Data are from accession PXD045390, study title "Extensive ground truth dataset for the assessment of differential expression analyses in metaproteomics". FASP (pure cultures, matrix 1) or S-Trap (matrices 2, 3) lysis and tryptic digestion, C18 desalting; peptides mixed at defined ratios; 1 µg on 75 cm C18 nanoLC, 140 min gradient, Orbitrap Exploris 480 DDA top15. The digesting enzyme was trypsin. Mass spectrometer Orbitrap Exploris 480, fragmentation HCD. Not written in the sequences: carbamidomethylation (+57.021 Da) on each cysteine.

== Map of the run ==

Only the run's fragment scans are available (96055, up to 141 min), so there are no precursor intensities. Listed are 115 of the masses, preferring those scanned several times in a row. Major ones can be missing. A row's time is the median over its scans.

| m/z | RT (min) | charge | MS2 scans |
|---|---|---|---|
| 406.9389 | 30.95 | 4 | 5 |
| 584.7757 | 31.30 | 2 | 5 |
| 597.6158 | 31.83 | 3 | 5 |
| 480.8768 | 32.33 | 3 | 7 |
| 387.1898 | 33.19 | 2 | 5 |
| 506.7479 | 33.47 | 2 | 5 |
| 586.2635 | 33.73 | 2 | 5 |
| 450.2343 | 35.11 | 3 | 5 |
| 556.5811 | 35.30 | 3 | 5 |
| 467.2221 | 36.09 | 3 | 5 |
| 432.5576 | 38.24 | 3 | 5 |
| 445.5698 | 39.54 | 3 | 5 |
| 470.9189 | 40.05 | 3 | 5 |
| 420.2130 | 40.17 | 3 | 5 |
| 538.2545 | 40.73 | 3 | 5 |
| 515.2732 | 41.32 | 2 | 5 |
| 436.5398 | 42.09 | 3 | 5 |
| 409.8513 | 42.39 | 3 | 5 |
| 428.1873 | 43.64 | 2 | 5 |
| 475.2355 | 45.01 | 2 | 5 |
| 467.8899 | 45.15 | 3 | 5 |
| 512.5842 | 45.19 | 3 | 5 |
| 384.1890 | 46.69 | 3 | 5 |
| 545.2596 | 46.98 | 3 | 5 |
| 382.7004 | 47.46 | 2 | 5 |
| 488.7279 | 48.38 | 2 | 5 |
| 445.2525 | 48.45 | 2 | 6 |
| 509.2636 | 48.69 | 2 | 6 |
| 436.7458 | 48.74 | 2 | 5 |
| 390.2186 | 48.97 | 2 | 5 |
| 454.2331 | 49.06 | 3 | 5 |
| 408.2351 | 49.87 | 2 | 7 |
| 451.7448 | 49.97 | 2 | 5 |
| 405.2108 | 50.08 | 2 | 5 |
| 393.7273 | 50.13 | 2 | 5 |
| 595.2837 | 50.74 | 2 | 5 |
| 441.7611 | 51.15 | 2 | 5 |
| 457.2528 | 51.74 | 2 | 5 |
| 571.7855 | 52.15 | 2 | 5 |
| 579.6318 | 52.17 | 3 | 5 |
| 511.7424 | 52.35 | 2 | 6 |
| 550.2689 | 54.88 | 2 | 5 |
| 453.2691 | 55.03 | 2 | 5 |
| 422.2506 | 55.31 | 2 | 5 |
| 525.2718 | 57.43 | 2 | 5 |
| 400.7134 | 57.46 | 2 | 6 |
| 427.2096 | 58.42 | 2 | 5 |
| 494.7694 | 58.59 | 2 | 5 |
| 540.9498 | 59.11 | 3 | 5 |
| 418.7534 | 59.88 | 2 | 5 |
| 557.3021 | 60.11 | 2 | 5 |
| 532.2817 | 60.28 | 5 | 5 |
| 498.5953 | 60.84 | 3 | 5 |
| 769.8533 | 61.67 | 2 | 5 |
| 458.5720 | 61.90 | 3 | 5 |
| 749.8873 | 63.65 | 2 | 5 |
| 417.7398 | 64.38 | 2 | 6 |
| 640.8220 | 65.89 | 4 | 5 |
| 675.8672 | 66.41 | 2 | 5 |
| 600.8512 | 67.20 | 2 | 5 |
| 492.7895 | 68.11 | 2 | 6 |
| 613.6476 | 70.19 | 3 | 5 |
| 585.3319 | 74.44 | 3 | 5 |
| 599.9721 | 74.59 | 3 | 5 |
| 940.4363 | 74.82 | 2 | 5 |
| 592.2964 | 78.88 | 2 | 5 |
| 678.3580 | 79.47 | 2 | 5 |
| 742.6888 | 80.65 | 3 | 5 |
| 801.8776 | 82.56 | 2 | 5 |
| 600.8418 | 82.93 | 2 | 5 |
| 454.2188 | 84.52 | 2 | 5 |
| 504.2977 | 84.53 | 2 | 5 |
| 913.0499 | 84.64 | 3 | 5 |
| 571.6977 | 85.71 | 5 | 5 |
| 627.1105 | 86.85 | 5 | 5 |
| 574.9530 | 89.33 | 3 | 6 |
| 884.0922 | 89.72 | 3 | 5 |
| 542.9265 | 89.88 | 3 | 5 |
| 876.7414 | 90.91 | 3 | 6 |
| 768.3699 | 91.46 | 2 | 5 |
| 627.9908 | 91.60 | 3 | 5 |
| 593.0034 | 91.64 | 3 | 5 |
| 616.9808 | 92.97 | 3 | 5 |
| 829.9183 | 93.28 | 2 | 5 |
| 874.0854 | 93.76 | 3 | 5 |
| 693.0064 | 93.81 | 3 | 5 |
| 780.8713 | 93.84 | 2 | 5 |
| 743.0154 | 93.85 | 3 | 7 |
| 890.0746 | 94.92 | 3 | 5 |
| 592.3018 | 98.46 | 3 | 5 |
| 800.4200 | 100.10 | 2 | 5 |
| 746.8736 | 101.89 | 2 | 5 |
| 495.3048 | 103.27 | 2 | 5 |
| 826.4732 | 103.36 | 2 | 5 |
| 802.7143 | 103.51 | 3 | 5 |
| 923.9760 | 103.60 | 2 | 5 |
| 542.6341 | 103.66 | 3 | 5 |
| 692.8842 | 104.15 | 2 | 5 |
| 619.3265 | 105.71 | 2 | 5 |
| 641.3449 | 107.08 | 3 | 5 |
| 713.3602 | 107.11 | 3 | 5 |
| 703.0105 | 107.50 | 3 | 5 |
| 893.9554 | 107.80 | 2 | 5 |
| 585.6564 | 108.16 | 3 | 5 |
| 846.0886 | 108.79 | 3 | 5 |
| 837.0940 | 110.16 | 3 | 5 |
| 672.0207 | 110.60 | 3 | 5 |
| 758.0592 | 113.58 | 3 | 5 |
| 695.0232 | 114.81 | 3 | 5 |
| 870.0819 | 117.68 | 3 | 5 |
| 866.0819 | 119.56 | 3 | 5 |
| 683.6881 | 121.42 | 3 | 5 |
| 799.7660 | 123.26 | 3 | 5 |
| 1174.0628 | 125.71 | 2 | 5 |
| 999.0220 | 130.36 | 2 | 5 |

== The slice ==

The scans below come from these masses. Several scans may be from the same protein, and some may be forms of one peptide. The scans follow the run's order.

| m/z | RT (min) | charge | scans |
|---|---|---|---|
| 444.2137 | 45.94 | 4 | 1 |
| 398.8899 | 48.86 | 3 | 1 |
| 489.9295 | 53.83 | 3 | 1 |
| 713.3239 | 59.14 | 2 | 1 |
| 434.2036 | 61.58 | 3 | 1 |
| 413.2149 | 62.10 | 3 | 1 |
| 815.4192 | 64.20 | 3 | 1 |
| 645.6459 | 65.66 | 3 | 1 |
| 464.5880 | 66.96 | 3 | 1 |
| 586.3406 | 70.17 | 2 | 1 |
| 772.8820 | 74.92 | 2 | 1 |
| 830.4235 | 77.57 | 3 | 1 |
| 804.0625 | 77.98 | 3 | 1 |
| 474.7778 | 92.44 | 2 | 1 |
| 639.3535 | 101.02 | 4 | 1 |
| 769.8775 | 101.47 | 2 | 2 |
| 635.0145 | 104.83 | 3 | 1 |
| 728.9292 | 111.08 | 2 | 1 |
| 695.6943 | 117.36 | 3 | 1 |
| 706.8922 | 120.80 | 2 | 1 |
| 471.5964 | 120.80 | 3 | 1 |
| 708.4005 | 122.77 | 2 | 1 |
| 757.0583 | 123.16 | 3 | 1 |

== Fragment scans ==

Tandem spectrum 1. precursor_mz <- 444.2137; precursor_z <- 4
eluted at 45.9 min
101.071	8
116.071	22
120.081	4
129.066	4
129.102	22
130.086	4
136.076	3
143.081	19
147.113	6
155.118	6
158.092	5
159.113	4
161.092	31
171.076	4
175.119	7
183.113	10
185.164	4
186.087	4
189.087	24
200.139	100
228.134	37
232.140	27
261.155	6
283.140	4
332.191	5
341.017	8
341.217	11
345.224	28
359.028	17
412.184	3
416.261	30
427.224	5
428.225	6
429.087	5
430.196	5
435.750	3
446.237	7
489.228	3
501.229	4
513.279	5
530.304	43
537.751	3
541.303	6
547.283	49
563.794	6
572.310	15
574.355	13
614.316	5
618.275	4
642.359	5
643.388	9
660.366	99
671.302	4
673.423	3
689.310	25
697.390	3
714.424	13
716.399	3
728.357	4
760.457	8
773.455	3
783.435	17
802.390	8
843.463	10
Best match: unidentified
A peptide near this m/z would explain some peaks: STGDKEALNAIGR (3+, m/z 444.57): y1 175.119, b2 189.087, y2 232.140, y3 345.224, y4 416.261, b5 489.228, y5 530.304, b6 618.275, y6 643.388, b7 689.310, y7 714.424, b8 802.390, y8 843.463

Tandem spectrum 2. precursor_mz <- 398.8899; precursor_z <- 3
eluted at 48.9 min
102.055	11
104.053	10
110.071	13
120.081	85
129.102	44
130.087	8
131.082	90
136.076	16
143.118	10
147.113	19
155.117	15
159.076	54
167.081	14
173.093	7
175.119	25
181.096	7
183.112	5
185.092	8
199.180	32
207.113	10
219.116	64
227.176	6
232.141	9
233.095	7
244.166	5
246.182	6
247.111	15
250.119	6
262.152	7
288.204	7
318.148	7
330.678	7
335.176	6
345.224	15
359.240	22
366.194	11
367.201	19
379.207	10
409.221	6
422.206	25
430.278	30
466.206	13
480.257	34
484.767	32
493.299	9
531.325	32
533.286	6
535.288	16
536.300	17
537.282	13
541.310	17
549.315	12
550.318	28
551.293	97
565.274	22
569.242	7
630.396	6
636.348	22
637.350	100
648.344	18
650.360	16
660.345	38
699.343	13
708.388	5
Best match: VGDHGVVTAAIR [strong, 95%]
Protein: L-lactate dehydrogenase (pRL120231, Q1M4M8, Rhizobium johnstonii)
Ion assignments:
ion	m/z
immonium H	110.071
a2	129.102
y1	175.119
y2	288.204
y3	359.240
y4	430.278
b5	466.206
y5	531.325
a6	537.282
b6	565.274
y6	630.396
Probably mixed in: M(+15.99)VATFGR (2+, m/z 399.20): y2 232.141, b2 247.111, b3 318.148, y3 379.207, y4 480.257, y5 551.293, y6 650.360

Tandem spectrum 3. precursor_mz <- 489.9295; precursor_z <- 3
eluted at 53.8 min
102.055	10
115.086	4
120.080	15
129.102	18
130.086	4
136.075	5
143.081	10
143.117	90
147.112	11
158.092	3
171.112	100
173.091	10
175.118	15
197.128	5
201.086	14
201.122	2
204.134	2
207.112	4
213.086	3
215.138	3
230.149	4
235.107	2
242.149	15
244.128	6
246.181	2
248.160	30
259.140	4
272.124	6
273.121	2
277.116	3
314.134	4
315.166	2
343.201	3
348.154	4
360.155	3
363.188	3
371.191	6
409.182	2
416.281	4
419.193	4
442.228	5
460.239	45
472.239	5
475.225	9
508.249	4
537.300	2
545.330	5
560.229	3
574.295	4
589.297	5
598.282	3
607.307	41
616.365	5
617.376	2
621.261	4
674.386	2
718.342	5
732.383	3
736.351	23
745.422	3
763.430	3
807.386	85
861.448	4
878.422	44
Best match: VGDHVVSGTAEGIVK [strong, 90%]
Protein: Cationic efflux system protein (RL2891, Q1MF93, Rhizobium johnstonii)
Ion assignments:
ion	m/z
immonium E	102.055
a2	129.102
y1-NH3	130.086
y1	147.112
a3	244.128
y2	246.181
b3	272.124
b4	409.182
y4	416.281
b5	508.249
y5	545.330
y6	616.365
Probably mixed in: VAAEFPDTK (2+, m/z 489.25): b2 171.112, b3 242.149, y2 248.160, y3 363.188, b4 371.191, y4 460.239, y5 607.307, y6 736.351, y7 807.386, y8 878.422

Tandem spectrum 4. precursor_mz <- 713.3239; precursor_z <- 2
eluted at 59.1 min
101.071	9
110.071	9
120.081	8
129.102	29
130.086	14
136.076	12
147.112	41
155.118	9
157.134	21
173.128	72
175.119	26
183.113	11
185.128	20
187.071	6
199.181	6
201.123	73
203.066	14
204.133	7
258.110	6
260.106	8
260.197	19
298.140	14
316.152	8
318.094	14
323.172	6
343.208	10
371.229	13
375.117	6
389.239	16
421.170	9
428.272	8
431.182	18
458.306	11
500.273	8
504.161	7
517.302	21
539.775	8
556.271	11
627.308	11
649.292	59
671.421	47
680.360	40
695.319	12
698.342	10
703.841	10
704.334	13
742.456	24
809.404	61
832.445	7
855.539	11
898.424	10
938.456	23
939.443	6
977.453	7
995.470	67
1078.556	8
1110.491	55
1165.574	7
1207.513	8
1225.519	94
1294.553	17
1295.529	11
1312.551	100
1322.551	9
Best match: LSDDGEEYQELK [very strong, 99%]
Protein: Replication protein B (repBp7c, Q1M9T6, Rhizobium johnstonii)
Ion assignments:
ion	m/z
immonium Q	101.071
y1-H2O	129.102
y1-NH3	130.086
immonium Y	136.076
y1	147.112
a2	173.128
b2-H2O	183.113
int GE	187.071
b2	201.123
int SD	203.066
int QE	258.110
y2	260.197
b3-H2O	298.140
b3	316.152
int SDD	318.094
y3-H2O	371.229
int SDDG	375.117
y3	389.239
int EYQ	421.170
b4	431.182
y4-NH3	500.273
y4	517.302
y5	680.360
y6	809.404
y8-H2O	977.453
y8	995.470
y9	1110.491
y10-H2O	1207.513
y10	1225.519
y11-H2O	1294.553
y11-NH3	1295.529
y11	1312.551

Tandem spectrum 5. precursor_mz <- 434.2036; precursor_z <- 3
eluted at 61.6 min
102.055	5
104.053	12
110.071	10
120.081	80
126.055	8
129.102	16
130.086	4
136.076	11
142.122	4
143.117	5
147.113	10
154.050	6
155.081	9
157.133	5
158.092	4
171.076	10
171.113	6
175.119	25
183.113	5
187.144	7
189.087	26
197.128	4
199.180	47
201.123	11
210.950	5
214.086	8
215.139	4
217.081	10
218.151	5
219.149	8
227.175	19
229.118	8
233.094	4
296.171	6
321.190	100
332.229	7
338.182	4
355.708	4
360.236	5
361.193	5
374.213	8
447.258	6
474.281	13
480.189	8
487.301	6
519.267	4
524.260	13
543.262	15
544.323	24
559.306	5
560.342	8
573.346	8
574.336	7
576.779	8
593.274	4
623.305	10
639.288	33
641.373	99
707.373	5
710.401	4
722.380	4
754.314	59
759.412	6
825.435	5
Best match: none found
A peptide near this m/z would explain some peaks: FM(+15.99)NAIM(+15.99)LDGKK (3+, m/z 433.88): y1 147.113, y3 332.229, y4 447.258, b4 480.189, y5 560.342, b5 593.274, y6 707.373

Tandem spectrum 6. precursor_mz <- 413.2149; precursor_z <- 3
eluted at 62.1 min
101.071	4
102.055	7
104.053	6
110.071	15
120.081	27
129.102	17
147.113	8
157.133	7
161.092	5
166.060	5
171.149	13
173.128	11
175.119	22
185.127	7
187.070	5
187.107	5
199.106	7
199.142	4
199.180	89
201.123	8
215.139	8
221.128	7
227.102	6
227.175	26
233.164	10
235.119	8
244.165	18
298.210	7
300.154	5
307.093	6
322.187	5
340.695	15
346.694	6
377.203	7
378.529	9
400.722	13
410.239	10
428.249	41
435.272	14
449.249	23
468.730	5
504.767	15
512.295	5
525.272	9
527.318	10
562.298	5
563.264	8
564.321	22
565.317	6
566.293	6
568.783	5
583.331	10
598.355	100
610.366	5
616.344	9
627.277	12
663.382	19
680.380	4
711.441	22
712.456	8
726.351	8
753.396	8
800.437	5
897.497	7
Best match: NPEPHVEFLR [very strong, 99%]
Protein: Cationic efflux system protein (RL2891, Q1MF93, Rhizobium johnstonii)
Ion assignments:
ion	m/z
immonium E	102.055
immonium H	110.071
immonium F	120.081
y1	175.119
y6 2+	400.722
y3	435.272
y7 2+	449.249
y8-H2O 2+	504.767
y9 2+	562.298
y4	564.321
y5	663.382
y6	800.437
y7	897.497
Probably mixed in: IIAVPSPK (2+, m/z 412.77): y1 147.113, b2 227.175, y2 244.165, b3 298.210, y4 428.249, y5 527.318, y6 598.355, y7 711.441

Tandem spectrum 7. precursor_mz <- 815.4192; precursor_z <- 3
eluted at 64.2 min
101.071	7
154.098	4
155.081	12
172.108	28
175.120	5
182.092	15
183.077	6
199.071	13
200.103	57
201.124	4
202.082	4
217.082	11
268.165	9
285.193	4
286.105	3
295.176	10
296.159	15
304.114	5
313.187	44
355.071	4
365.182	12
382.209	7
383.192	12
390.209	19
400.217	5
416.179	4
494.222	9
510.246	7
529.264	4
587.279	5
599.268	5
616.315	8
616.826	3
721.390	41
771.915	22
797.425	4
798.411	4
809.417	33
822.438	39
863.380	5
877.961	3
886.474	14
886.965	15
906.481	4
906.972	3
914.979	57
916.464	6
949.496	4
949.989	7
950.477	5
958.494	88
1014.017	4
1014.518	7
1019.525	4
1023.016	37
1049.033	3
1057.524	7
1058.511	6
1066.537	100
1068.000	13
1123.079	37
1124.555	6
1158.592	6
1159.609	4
Best match: QAISESGQTTPILVRPSSSDSQR [very strong, 99%]
Protein: Replication protein B (repBp7c, Q1M9T6, Rhizobium johnstonii)
Ion assignments:
ion	m/z
a1	101.071
a2	172.108
y1	175.120
b2-H2O	182.092
b2-NH3	183.077
int SE-H2O	199.071
b2	200.103
int IS	201.124
int SE	217.082
a3	285.193
int SES-H2O	286.105
b3-H2O	295.176
b3-NH3	296.159
int SES	304.114
b3	313.187
b4-H2O	382.209
b4-NH3	383.192
y3	390.209
b4	400.217
y9 2+	510.246
b5	529.264
b6-NH3	599.268
y13 2+	721.390
y14 2+	771.915
p-H2O 3+	809.417
y15 2+	822.438
y8	863.380
y16-NH3 2+	877.961
y16 2+	886.474
y17 2+	914.979
y18-H2O 2+	949.496
y18-NH3 2+	949.989
y18 2+	958.494
y19-H2O 2+	1014.017
y19-H2O 2+ 13C	1014.518
y19 2+	1023.016
y20-H2O 2+	1057.524
y20 2+	1066.537
y21 2+	1123.079
y22 2+	1158.592

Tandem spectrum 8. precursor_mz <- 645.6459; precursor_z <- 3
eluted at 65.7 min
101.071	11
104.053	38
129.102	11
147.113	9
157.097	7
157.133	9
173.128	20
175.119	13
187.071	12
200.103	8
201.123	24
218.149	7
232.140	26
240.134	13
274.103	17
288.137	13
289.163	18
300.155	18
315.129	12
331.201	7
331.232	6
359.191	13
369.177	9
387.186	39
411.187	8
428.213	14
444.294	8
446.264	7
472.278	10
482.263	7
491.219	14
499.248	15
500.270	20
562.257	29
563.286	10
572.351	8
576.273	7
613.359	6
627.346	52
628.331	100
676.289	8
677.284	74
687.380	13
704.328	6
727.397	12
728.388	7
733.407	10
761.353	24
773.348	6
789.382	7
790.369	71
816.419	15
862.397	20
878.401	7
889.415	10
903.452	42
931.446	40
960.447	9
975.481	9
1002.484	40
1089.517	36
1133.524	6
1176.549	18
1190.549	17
Best match: KMDDITSAIAQGQENSAR [strong, 90%]
Protein: Replication protein B (repBp7c, Q1M9T6, Rhizobium johnstonii)
Ion assignments:
ion	m/z
immonium Q	101.071
immonium M	104.053
y1	175.119
y5	576.273
b6	704.328
y7	761.353
b7-H2O	773.348
b8	862.397
y8	889.415
y9	960.447
b9	975.481
Probably mixed in: VGMADEDQIVGR (2+, m/z 645.32): b2 157.097, y2 232.140, b3 288.137, y4 444.294, y5 572.351, y6 687.380, y7 816.419, y8 931.446, y9 1002.484, y10 1133.524, y11 1190.549

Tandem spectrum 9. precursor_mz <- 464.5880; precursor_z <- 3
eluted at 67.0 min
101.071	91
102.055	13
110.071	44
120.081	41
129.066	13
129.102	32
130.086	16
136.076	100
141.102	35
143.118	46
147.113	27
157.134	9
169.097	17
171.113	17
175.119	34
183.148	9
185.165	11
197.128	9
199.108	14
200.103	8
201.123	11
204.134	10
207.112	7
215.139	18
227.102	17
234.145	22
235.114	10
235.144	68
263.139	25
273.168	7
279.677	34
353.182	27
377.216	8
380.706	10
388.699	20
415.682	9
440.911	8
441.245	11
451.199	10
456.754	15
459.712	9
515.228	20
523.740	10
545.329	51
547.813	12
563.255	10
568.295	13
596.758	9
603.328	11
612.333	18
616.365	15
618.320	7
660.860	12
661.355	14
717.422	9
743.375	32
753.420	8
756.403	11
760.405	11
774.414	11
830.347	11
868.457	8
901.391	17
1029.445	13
Best match: APELLDHAPTISK [very strong, 99%]
Protein: Conserved hypothetical exported protein (pRL80052, Q1M9G4, Rhizobium johnstonii)
Ion assignments:
ion	m/z
immonium E	102.055
immonium H	110.071
y1-H2O	129.102
y1-NH3	130.086
a2	141.102
y1	147.113
b2	169.097
y2	234.145
y5 2+	273.168
y7 2+	377.216
b7 2+	388.699
y12 3+	440.911
y12 3+ 13C	441.245
y5	545.329
y10 2+	547.813
int PELLD	568.295
y11-H2O 2+	603.328
y11 2+	612.333
y6	616.365
y12 2+	660.860
y7	753.420
y8	868.457

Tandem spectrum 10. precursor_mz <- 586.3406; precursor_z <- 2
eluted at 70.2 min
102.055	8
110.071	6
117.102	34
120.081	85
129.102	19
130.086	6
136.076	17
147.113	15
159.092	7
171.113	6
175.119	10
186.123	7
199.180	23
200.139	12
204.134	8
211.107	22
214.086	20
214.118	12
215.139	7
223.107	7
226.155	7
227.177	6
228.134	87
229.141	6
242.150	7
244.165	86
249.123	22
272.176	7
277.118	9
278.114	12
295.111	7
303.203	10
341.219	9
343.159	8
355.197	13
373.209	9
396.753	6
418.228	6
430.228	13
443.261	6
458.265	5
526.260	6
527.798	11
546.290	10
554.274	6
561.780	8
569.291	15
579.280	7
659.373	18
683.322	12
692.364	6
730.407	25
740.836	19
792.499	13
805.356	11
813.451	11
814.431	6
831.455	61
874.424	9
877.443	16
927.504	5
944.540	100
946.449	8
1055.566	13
Best match: VQLTALQDGVK [very strong, 98%]
Protein: Cationic efflux system protein (RL2891, Q1MF93, Rhizobium johnstonii)
Ion assignments:
ion	m/z
y1-H2O	129.102
y1-NH3	130.086
y1	147.113
a2	200.139
b2-NH3	211.107
b2	228.134
y3	303.203
b3	341.219
y4	418.228
y10-H2O 2+	527.798
y5	546.290
y6	659.373
y7	730.407
y8-H2O	813.451
y8-NH3	814.431
y8	831.455
y9-NH3	927.504
y9	944.540
y10-NH3	1055.566

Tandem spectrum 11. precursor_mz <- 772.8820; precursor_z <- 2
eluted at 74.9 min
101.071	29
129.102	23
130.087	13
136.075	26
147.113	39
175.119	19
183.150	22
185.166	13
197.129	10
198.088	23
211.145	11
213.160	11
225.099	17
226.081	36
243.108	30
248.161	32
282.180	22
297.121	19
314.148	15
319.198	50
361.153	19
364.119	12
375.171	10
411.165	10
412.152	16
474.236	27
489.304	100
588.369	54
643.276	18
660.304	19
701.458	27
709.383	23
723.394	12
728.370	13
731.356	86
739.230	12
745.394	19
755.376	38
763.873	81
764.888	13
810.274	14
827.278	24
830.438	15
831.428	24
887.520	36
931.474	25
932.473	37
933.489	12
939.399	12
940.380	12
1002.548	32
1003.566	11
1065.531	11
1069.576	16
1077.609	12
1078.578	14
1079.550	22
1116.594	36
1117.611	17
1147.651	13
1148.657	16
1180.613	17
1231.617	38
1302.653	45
Best match: QNADNDDALVGLATK [very strong, 99%]
Protein: Cationic efflux system protein (RL2891, Q1MF93, Rhizobium johnstonii)
Ion assignments:
ion	m/z
a1	101.071
y1-H2O	129.102
y1-NH3	130.087
y1	147.113
int LV-CO	185.166
int LV	213.160
b2-H2O	225.099
b2-NH3	226.081
b2	243.108
y2	248.161
b3-NH3	297.121
b3	314.148
y3	319.198
b4-H2O	411.165
y5	489.304
y6	588.369
y7	701.458
p-H2O 2+	763.873
b8-NH3	827.278
y9	887.520
y10	1002.548
y11	1116.594
y12	1231.617
y13	1302.653

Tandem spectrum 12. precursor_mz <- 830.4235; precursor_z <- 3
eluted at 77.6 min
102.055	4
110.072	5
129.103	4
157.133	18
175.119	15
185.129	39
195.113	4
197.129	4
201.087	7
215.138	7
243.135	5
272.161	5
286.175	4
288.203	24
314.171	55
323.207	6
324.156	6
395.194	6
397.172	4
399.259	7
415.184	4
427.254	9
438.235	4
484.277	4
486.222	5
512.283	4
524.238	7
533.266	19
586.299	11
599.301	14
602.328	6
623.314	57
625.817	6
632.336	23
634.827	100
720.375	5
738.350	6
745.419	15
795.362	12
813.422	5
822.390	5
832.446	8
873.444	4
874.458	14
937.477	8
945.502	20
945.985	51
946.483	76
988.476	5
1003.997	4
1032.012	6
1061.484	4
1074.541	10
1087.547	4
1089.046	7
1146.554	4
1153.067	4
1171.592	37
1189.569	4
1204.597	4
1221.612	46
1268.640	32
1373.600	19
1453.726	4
Best match: LAEIGDPPKDGQPPEAEIVTQER [very strong, 99%]
Protein: Cationic efflux system protein (RL2891, Q1MF93, Rhizobium johnstonii)
Ion assignments:
ion	m/z
immonium E	102.055
a2	157.133
y1	175.119
b2	185.129
int PP	195.113
int AE	201.087
int EI-CO	215.138
int EI	243.135
a3	286.175
b3	314.171
int PPK	323.207
int PPE	324.156
int PPEA	395.194
a4	399.259
int EIGD	415.184
b4	427.254
int DPPK	438.235
b5	484.277
int PPEAE	524.238
y4	533.266
y10 2+	586.299
b6	599.301
int PPKDGQ	623.314
y11-H2O 2+	625.817
y5	632.336
y11 2+	634.827
y6	745.419
y7	874.458
y8	945.502
y17 2+	945.985
y17 2+ 13C	946.483
y19 2+	1032.012
y9	1074.541
y21 2+	1153.067
y10	1171.592
b12	1221.612
y11	1268.640
y13	1453.726

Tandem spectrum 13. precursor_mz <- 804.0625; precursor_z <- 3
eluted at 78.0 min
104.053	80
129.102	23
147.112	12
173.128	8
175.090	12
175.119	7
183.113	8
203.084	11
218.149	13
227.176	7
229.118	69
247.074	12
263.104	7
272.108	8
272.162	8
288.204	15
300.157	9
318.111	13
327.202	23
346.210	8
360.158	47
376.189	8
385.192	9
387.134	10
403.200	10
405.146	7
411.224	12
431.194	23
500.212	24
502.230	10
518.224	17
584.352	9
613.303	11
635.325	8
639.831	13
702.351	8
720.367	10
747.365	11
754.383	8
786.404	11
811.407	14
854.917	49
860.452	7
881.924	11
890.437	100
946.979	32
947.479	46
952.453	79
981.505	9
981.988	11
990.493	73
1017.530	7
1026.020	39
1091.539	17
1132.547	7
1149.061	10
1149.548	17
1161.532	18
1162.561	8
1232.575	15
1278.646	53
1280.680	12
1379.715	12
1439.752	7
Best match: LDMASIASNQTPTKPGYGMTGAAK [moderate, 65%]; else LDMASISANQTPTKPGYGMTGAAK [very weak, 35%]
Another sequence also explains some of the peaks.
Protein: Replication protein B (repBp7c, Q1M9T6, Rhizobium johnstonii), if the peptide is right
Ion assignments, taking the likeliest candidate:
ion	m/z
immonium M	104.053
y1-H2O	129.102
y1	147.112
int MA-CO	175.090
int MA	203.084
y2	218.149
b2	229.118
int DM	247.074
y3-NH3	272.162
int TPT	300.157
int DMA	318.111
int PTK	327.202
y4	346.210
b3	360.158
a4	403.200
int DMAS	405.146
b4	431.194
b5-H2O	500.212
b5	518.224
b6-H2O	613.303
y7	635.325
y13 2+	639.831
b7	702.351
y15 2+	754.383
y16 2+	811.407
y17 2+	854.917
y18-NH3 2+	881.924
y18 2+	890.437
y19 2+	946.979
y19 2+ 13C	947.479
y10	952.453
y20-H2O 2+	981.505
y20-NH3 2+	981.988
y20 2+	990.493
y21 2+	1026.020
y22 2+	1091.539
b11	1132.547
y23 2+	1149.061
y13	1278.646
y14	1379.715

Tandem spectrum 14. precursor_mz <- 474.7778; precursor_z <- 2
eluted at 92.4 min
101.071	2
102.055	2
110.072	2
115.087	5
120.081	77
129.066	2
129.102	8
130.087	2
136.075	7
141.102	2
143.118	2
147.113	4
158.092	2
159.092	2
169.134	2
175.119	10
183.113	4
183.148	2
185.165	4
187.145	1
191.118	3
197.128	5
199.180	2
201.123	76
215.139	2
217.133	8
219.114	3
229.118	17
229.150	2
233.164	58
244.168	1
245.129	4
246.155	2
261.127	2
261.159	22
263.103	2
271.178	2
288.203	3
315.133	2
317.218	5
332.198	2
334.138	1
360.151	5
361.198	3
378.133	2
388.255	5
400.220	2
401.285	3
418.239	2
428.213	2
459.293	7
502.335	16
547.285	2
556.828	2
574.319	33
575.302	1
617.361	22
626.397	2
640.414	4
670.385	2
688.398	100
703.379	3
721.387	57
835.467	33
Best match: LFADTLLR [very strong, 99%]
Protein: Cationic efflux system protein (RL2891, Q1MF93, Rhizobium johnstonii)
Ion assignments:
ion	m/z
immonium F	120.081
y1-NH3	158.092
y1	175.119
int TL-CO	187.145
int FA-CO	191.118
int TL-H2O	197.128
int TL	215.139
int FA	219.114
a2	233.164
b2	261.159
y2-NH3	271.178
y2	288.203
b3	332.198
int FAD	334.138
y3	401.285
y7 2+	418.239
y4	502.335
y5	617.361
y6-H2O	670.385
y6	688.398
y7	835.467
Probably mixed in: DLFDAAGLK (2+, m/z 475.25): y1 147.113, b2 229.118, y3 317.218, y4 388.255, y5 459.293, y6 574.319, y7 721.387

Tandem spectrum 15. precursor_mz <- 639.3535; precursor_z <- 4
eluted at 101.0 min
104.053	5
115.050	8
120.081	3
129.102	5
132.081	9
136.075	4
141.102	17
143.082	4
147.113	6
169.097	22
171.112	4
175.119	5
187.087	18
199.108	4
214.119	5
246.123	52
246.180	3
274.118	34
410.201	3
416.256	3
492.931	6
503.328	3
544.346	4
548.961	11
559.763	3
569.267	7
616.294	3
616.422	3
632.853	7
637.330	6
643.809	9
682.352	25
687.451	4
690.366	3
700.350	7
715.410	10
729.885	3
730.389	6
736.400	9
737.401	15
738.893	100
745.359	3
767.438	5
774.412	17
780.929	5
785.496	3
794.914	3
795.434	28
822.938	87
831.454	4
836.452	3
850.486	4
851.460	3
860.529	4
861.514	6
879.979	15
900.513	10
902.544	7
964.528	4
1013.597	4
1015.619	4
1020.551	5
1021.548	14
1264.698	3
Best match: unassigned

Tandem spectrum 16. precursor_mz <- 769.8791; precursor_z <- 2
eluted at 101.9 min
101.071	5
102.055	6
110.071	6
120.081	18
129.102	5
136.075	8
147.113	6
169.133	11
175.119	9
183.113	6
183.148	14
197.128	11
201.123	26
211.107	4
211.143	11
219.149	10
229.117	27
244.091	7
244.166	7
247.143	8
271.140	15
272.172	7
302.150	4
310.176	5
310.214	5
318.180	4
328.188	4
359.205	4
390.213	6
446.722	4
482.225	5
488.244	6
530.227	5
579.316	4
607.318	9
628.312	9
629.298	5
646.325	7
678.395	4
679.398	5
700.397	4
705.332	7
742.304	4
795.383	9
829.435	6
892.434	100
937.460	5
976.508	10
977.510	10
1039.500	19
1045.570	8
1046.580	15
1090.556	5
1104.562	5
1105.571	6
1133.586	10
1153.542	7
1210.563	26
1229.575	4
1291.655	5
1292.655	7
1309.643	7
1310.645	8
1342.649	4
Best match: no peptide assigned
A peptide near this m/z would explain some peaks: EVVGNFPGMTFSPR (2+, m/z 769.38): y1 175.119, b2 229.117, y2 272.172, b3 328.188, y3 359.205, y5 607.318, y7 795.383, y8 892.434, y9 1039.500, y10 1153.542, y11 1210.563, y12 1309.643

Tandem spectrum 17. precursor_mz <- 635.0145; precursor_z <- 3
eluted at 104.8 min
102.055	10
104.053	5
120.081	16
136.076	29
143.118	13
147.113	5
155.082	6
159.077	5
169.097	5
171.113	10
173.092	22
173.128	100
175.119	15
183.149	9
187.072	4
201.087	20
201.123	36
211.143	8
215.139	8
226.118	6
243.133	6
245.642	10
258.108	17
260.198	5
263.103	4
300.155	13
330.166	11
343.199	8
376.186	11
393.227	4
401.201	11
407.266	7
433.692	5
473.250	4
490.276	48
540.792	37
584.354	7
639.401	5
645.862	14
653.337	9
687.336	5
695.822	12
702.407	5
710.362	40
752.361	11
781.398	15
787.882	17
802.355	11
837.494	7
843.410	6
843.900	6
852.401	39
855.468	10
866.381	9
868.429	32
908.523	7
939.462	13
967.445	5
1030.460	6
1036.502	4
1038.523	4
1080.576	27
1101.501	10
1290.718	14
Best match: AEGIEIPLPQTDLTIHR [very strong, 99%]
Protein: Cationic efflux system protein (RL2891, Q1MF93, Rhizobium johnstonii)
Ion assignments:
ion	m/z
immonium E	102.055
a2	173.092
y1	175.119
b2	201.087
b3	258.108
int EGI	300.155
int TDL	330.166
y9 2+	540.792
y11 2+	645.862
y12 2+	702.407
y7	855.468
y9	1080.576
y11	1290.718

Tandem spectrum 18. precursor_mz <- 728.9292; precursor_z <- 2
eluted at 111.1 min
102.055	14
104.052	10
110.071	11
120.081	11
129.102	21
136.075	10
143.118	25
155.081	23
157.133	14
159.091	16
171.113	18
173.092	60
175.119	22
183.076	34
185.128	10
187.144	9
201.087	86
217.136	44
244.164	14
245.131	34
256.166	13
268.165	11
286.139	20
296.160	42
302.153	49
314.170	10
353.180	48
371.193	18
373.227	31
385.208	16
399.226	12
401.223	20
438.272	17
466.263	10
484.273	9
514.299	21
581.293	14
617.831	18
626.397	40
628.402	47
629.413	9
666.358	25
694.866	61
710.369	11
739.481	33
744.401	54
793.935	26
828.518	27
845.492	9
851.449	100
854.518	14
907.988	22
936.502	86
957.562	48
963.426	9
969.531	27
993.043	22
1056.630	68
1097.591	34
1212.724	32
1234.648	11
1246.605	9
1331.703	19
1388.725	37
Best match: MLGVVETVPASILK [strong, 90%]
Protein: Replication protein B (repBp7c, Q1M9T6, Rhizobium johnstonii)
Ion assignments:
ion	m/z
immonium E	102.055
immonium M	104.052
y1-H2O	129.102
a2	217.136
b2	245.131
int GVV	256.166
int VPA	268.165
b3	302.153
a4	373.227
int GVVE	385.208
b4	401.223
y6	628.402
y8	828.518
y9	957.562
y10	1056.630
y12	1212.724

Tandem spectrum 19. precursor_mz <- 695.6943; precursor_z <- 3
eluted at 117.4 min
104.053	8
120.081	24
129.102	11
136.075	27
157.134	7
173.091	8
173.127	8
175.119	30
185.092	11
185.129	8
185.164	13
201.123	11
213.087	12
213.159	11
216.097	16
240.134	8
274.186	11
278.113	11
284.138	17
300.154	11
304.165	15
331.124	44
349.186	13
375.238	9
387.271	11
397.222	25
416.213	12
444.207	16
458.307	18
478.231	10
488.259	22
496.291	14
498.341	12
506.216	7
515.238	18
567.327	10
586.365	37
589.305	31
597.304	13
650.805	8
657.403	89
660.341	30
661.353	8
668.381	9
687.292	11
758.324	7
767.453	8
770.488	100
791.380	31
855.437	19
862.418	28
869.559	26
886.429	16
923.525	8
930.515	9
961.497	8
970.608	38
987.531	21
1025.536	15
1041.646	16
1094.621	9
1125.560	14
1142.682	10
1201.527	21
Best match: YGGVLEALDAAGLSEDLVHR [moderate, 65%]
Protein: Transcriptional regulator (pRL100438, Q1M768, Rhizobium johnstonii), if the peptide is right
Ion assignments:
ion	m/z
immonium Y	136.075
y1	175.119
b3	278.113
y7	855.437
y19 2+	961.497
y9	1025.536

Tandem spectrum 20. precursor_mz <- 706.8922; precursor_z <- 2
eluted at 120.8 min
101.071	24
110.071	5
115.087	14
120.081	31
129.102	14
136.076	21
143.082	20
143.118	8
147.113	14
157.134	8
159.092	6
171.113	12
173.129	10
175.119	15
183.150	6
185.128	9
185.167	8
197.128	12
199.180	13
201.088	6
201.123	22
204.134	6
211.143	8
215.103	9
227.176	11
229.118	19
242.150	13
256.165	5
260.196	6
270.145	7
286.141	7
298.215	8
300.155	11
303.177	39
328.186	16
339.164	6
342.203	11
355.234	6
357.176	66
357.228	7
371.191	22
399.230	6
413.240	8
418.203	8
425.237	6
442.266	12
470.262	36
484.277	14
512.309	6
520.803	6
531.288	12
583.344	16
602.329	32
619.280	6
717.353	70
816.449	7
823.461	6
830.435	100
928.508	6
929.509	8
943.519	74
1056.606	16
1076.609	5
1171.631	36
Best match: AAVDLLLDAIDQR [very strong, 99%]
Protein: Transcriptional regulator (pRL100438, Q1M768, Rhizobium johnstonii)
Ion assignments:
ion	m/z
immonium Q	101.071
a2	115.087
b2	143.082
int AV-CO	143.118
int AI-CO	157.134
int AV	171.113
y1	175.119
int AI	185.128
int LL-CO	199.180
int DL-CO	201.123
int VD	215.103
int LL	227.176
int DL	229.118
b3	242.150
int AVD	286.141
int LDA	300.155
y2	303.177
int VDL	328.186
b4-H2O	339.164
int DLL	342.203
b4	357.176
int LLDA	413.240
y3	418.203
a5	442.266
b5	470.262
y4	531.288
b6	583.344
y5	602.329
y6	717.353
y7	830.435
y8	943.519
y9	1056.606
y10	1171.631

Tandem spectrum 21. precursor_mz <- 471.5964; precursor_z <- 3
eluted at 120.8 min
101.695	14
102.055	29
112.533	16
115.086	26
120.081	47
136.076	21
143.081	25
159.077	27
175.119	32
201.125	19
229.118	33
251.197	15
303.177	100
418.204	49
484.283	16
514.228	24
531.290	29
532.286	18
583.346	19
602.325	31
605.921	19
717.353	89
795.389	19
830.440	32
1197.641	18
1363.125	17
The same neutral mass as scan 20, at another charge and at about the same time. Shared peaks include scan 20's b6, y1, y2, y3, y4, y5, y6 and y7.
Best match: AAVDLLLDAIDQR [very strong, 99%]
Protein: Transcriptional regulator (pRL100438, Q1M768, Rhizobium johnstonii)
Ion assignments:
ion	m/z
a2	115.086
b2	143.081
y1	175.119
int DL-CO	201.125
int DL	229.118
y2	303.177
y3	418.204
y4	531.290
b6	583.346
y5	602.325
y6	717.353
y7	830.440

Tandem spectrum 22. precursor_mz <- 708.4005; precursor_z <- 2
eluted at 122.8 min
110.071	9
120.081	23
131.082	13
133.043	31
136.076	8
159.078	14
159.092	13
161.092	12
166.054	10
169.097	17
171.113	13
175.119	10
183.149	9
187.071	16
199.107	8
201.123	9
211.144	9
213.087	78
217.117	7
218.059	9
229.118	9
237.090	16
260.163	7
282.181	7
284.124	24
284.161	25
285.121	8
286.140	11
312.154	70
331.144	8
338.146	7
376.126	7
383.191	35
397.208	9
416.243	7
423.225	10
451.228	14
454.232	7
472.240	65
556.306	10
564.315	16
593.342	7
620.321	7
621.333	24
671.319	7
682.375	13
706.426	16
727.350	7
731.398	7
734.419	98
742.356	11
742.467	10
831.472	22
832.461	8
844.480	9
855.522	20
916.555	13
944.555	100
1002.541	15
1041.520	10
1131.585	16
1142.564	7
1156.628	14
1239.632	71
Best match: HAEILGLPIPDVAA [very strong, 99%]
Protein: L-lactate dehydrogenase (pRL120231, Q1M4M8, Rhizobium johnstonii)
Ion assignments:
ion	m/z
immonium H	110.071
y2	161.092
y3	260.163
int DVA	286.140
int PDV	312.154
b3	338.146
int PDVA	383.191
b8 2+	416.243
int PIPD	423.225
b4	451.228
y5-H2O	454.232
y5	472.240
b5	564.315
a6	593.342
b6	621.333
y7	682.375
a7	706.426
b7	734.419
b8	831.472
a9	916.555
b9	944.555
b11	1156.628

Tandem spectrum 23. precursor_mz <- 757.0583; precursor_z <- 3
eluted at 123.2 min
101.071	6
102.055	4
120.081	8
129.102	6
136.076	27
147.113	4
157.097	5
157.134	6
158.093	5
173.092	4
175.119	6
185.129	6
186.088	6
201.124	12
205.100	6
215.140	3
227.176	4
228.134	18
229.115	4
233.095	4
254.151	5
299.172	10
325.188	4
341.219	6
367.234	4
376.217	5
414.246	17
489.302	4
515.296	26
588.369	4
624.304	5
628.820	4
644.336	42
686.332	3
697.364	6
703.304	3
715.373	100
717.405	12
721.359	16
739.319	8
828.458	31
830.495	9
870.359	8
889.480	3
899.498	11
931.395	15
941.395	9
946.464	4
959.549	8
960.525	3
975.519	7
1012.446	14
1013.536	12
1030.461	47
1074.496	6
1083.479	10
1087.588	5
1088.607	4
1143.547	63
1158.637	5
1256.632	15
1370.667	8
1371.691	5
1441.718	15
Best match: no confident match
A peptide near this m/z would explain some peaks: TMATGEIELYAQEIEVLSAAK (3+, m/z 756.38): y1 147.113, b2 233.095, y4 376.217, y5 489.302, y6 588.369, y8 830.495, y11 1158.637

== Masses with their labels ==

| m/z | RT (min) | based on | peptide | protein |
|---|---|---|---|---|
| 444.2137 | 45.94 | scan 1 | not assigned | - |
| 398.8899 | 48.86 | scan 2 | VGDHGVVTAAIR | L-lactate dehydrogenase (Q1M4M8) |
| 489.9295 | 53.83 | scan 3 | VGDHVVSGTAEGIVK | Cationic efflux system protein (Q1MF93) |
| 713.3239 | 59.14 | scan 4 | LSDDGEEYQELK | repBp7c |
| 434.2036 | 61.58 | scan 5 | not assigned | - |
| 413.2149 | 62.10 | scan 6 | NPEPHVEFLR | Cationic efflux system protein (Q1MF93) |
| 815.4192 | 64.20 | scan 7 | QAISESGQTTPILVRPSSSDSQR | repBp7c |
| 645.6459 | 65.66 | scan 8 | KMDDITSAIAQGQENSAR | repBp7c |
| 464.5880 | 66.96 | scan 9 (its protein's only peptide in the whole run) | APELLDHAPTISK | Conserved hypothetical exported protein (Q1M9G4) (rests on one peptide) |
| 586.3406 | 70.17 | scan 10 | VQLTALQDGVK | Cationic efflux system protein (Q1MF93) |
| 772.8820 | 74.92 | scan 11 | QNADNDDALVGLATK | Cationic efflux system protein (Q1MF93) |
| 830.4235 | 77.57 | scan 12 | LAEIGDPPKDGQPPEAEIVTQER | Cationic efflux system protein (Q1MF93) |
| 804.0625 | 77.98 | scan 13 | LDMASIASNQTPTKPGYGMTGAAK (uncertain) | repBp7c, if the peptide is right |
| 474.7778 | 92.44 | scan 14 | LFADTLLR | Cationic efflux system protein (Q1MF93) |
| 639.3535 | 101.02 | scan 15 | not assigned | - |
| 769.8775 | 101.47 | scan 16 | not assigned | - |
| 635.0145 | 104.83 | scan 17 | AEGIEIPLPQTDLTIHR | Cationic efflux system protein (Q1MF93) |
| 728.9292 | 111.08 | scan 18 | MLGVVETVPASILK | repBp7c |
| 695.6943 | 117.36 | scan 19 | YGGVLEALDAAGLSEDLVHR (uncertain) | Transcriptional regulator (Q1M768), if the peptide is right |
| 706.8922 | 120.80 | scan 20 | AAVDLLLDAIDQR | Transcriptional regulator (Q1M768) |
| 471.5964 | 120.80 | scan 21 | AAVDLLLDAIDQR | Transcriptional regulator (Q1M768) |
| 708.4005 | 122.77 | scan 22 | HAEILGLPIPDVAA | L-lactate dehydrogenase (Q1M4M8) |
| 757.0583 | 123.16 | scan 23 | not assigned | - |

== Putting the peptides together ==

- Scans 2 and 22: 2 peptides of L-lactate dehydrogenase (pRL120231, Q1M4M8, Rhizobium johnstonii). These scans cover residues 104-115 and 340-353 of its 353 residues.
- Scans 3, 6, 10, 11, 12, 14 and 17: 7 peptides of Cationic efflux system protein (RL2891, Q1MF93, Rhizobium johnstonii). These scans cover residues 60-85, 111-133, 171-178, 649-663, 736-745 and 782-798 of its 844 residues.
- Scans 4, 7, 8 and 18: 4 peptides of Replication protein B (repBp7c, Q1M9T6, Rhizobium johnstonii). These scans cover residues 72-106, 132-149 and 188-201 of its 331 residues. Scan 13 may belong here too.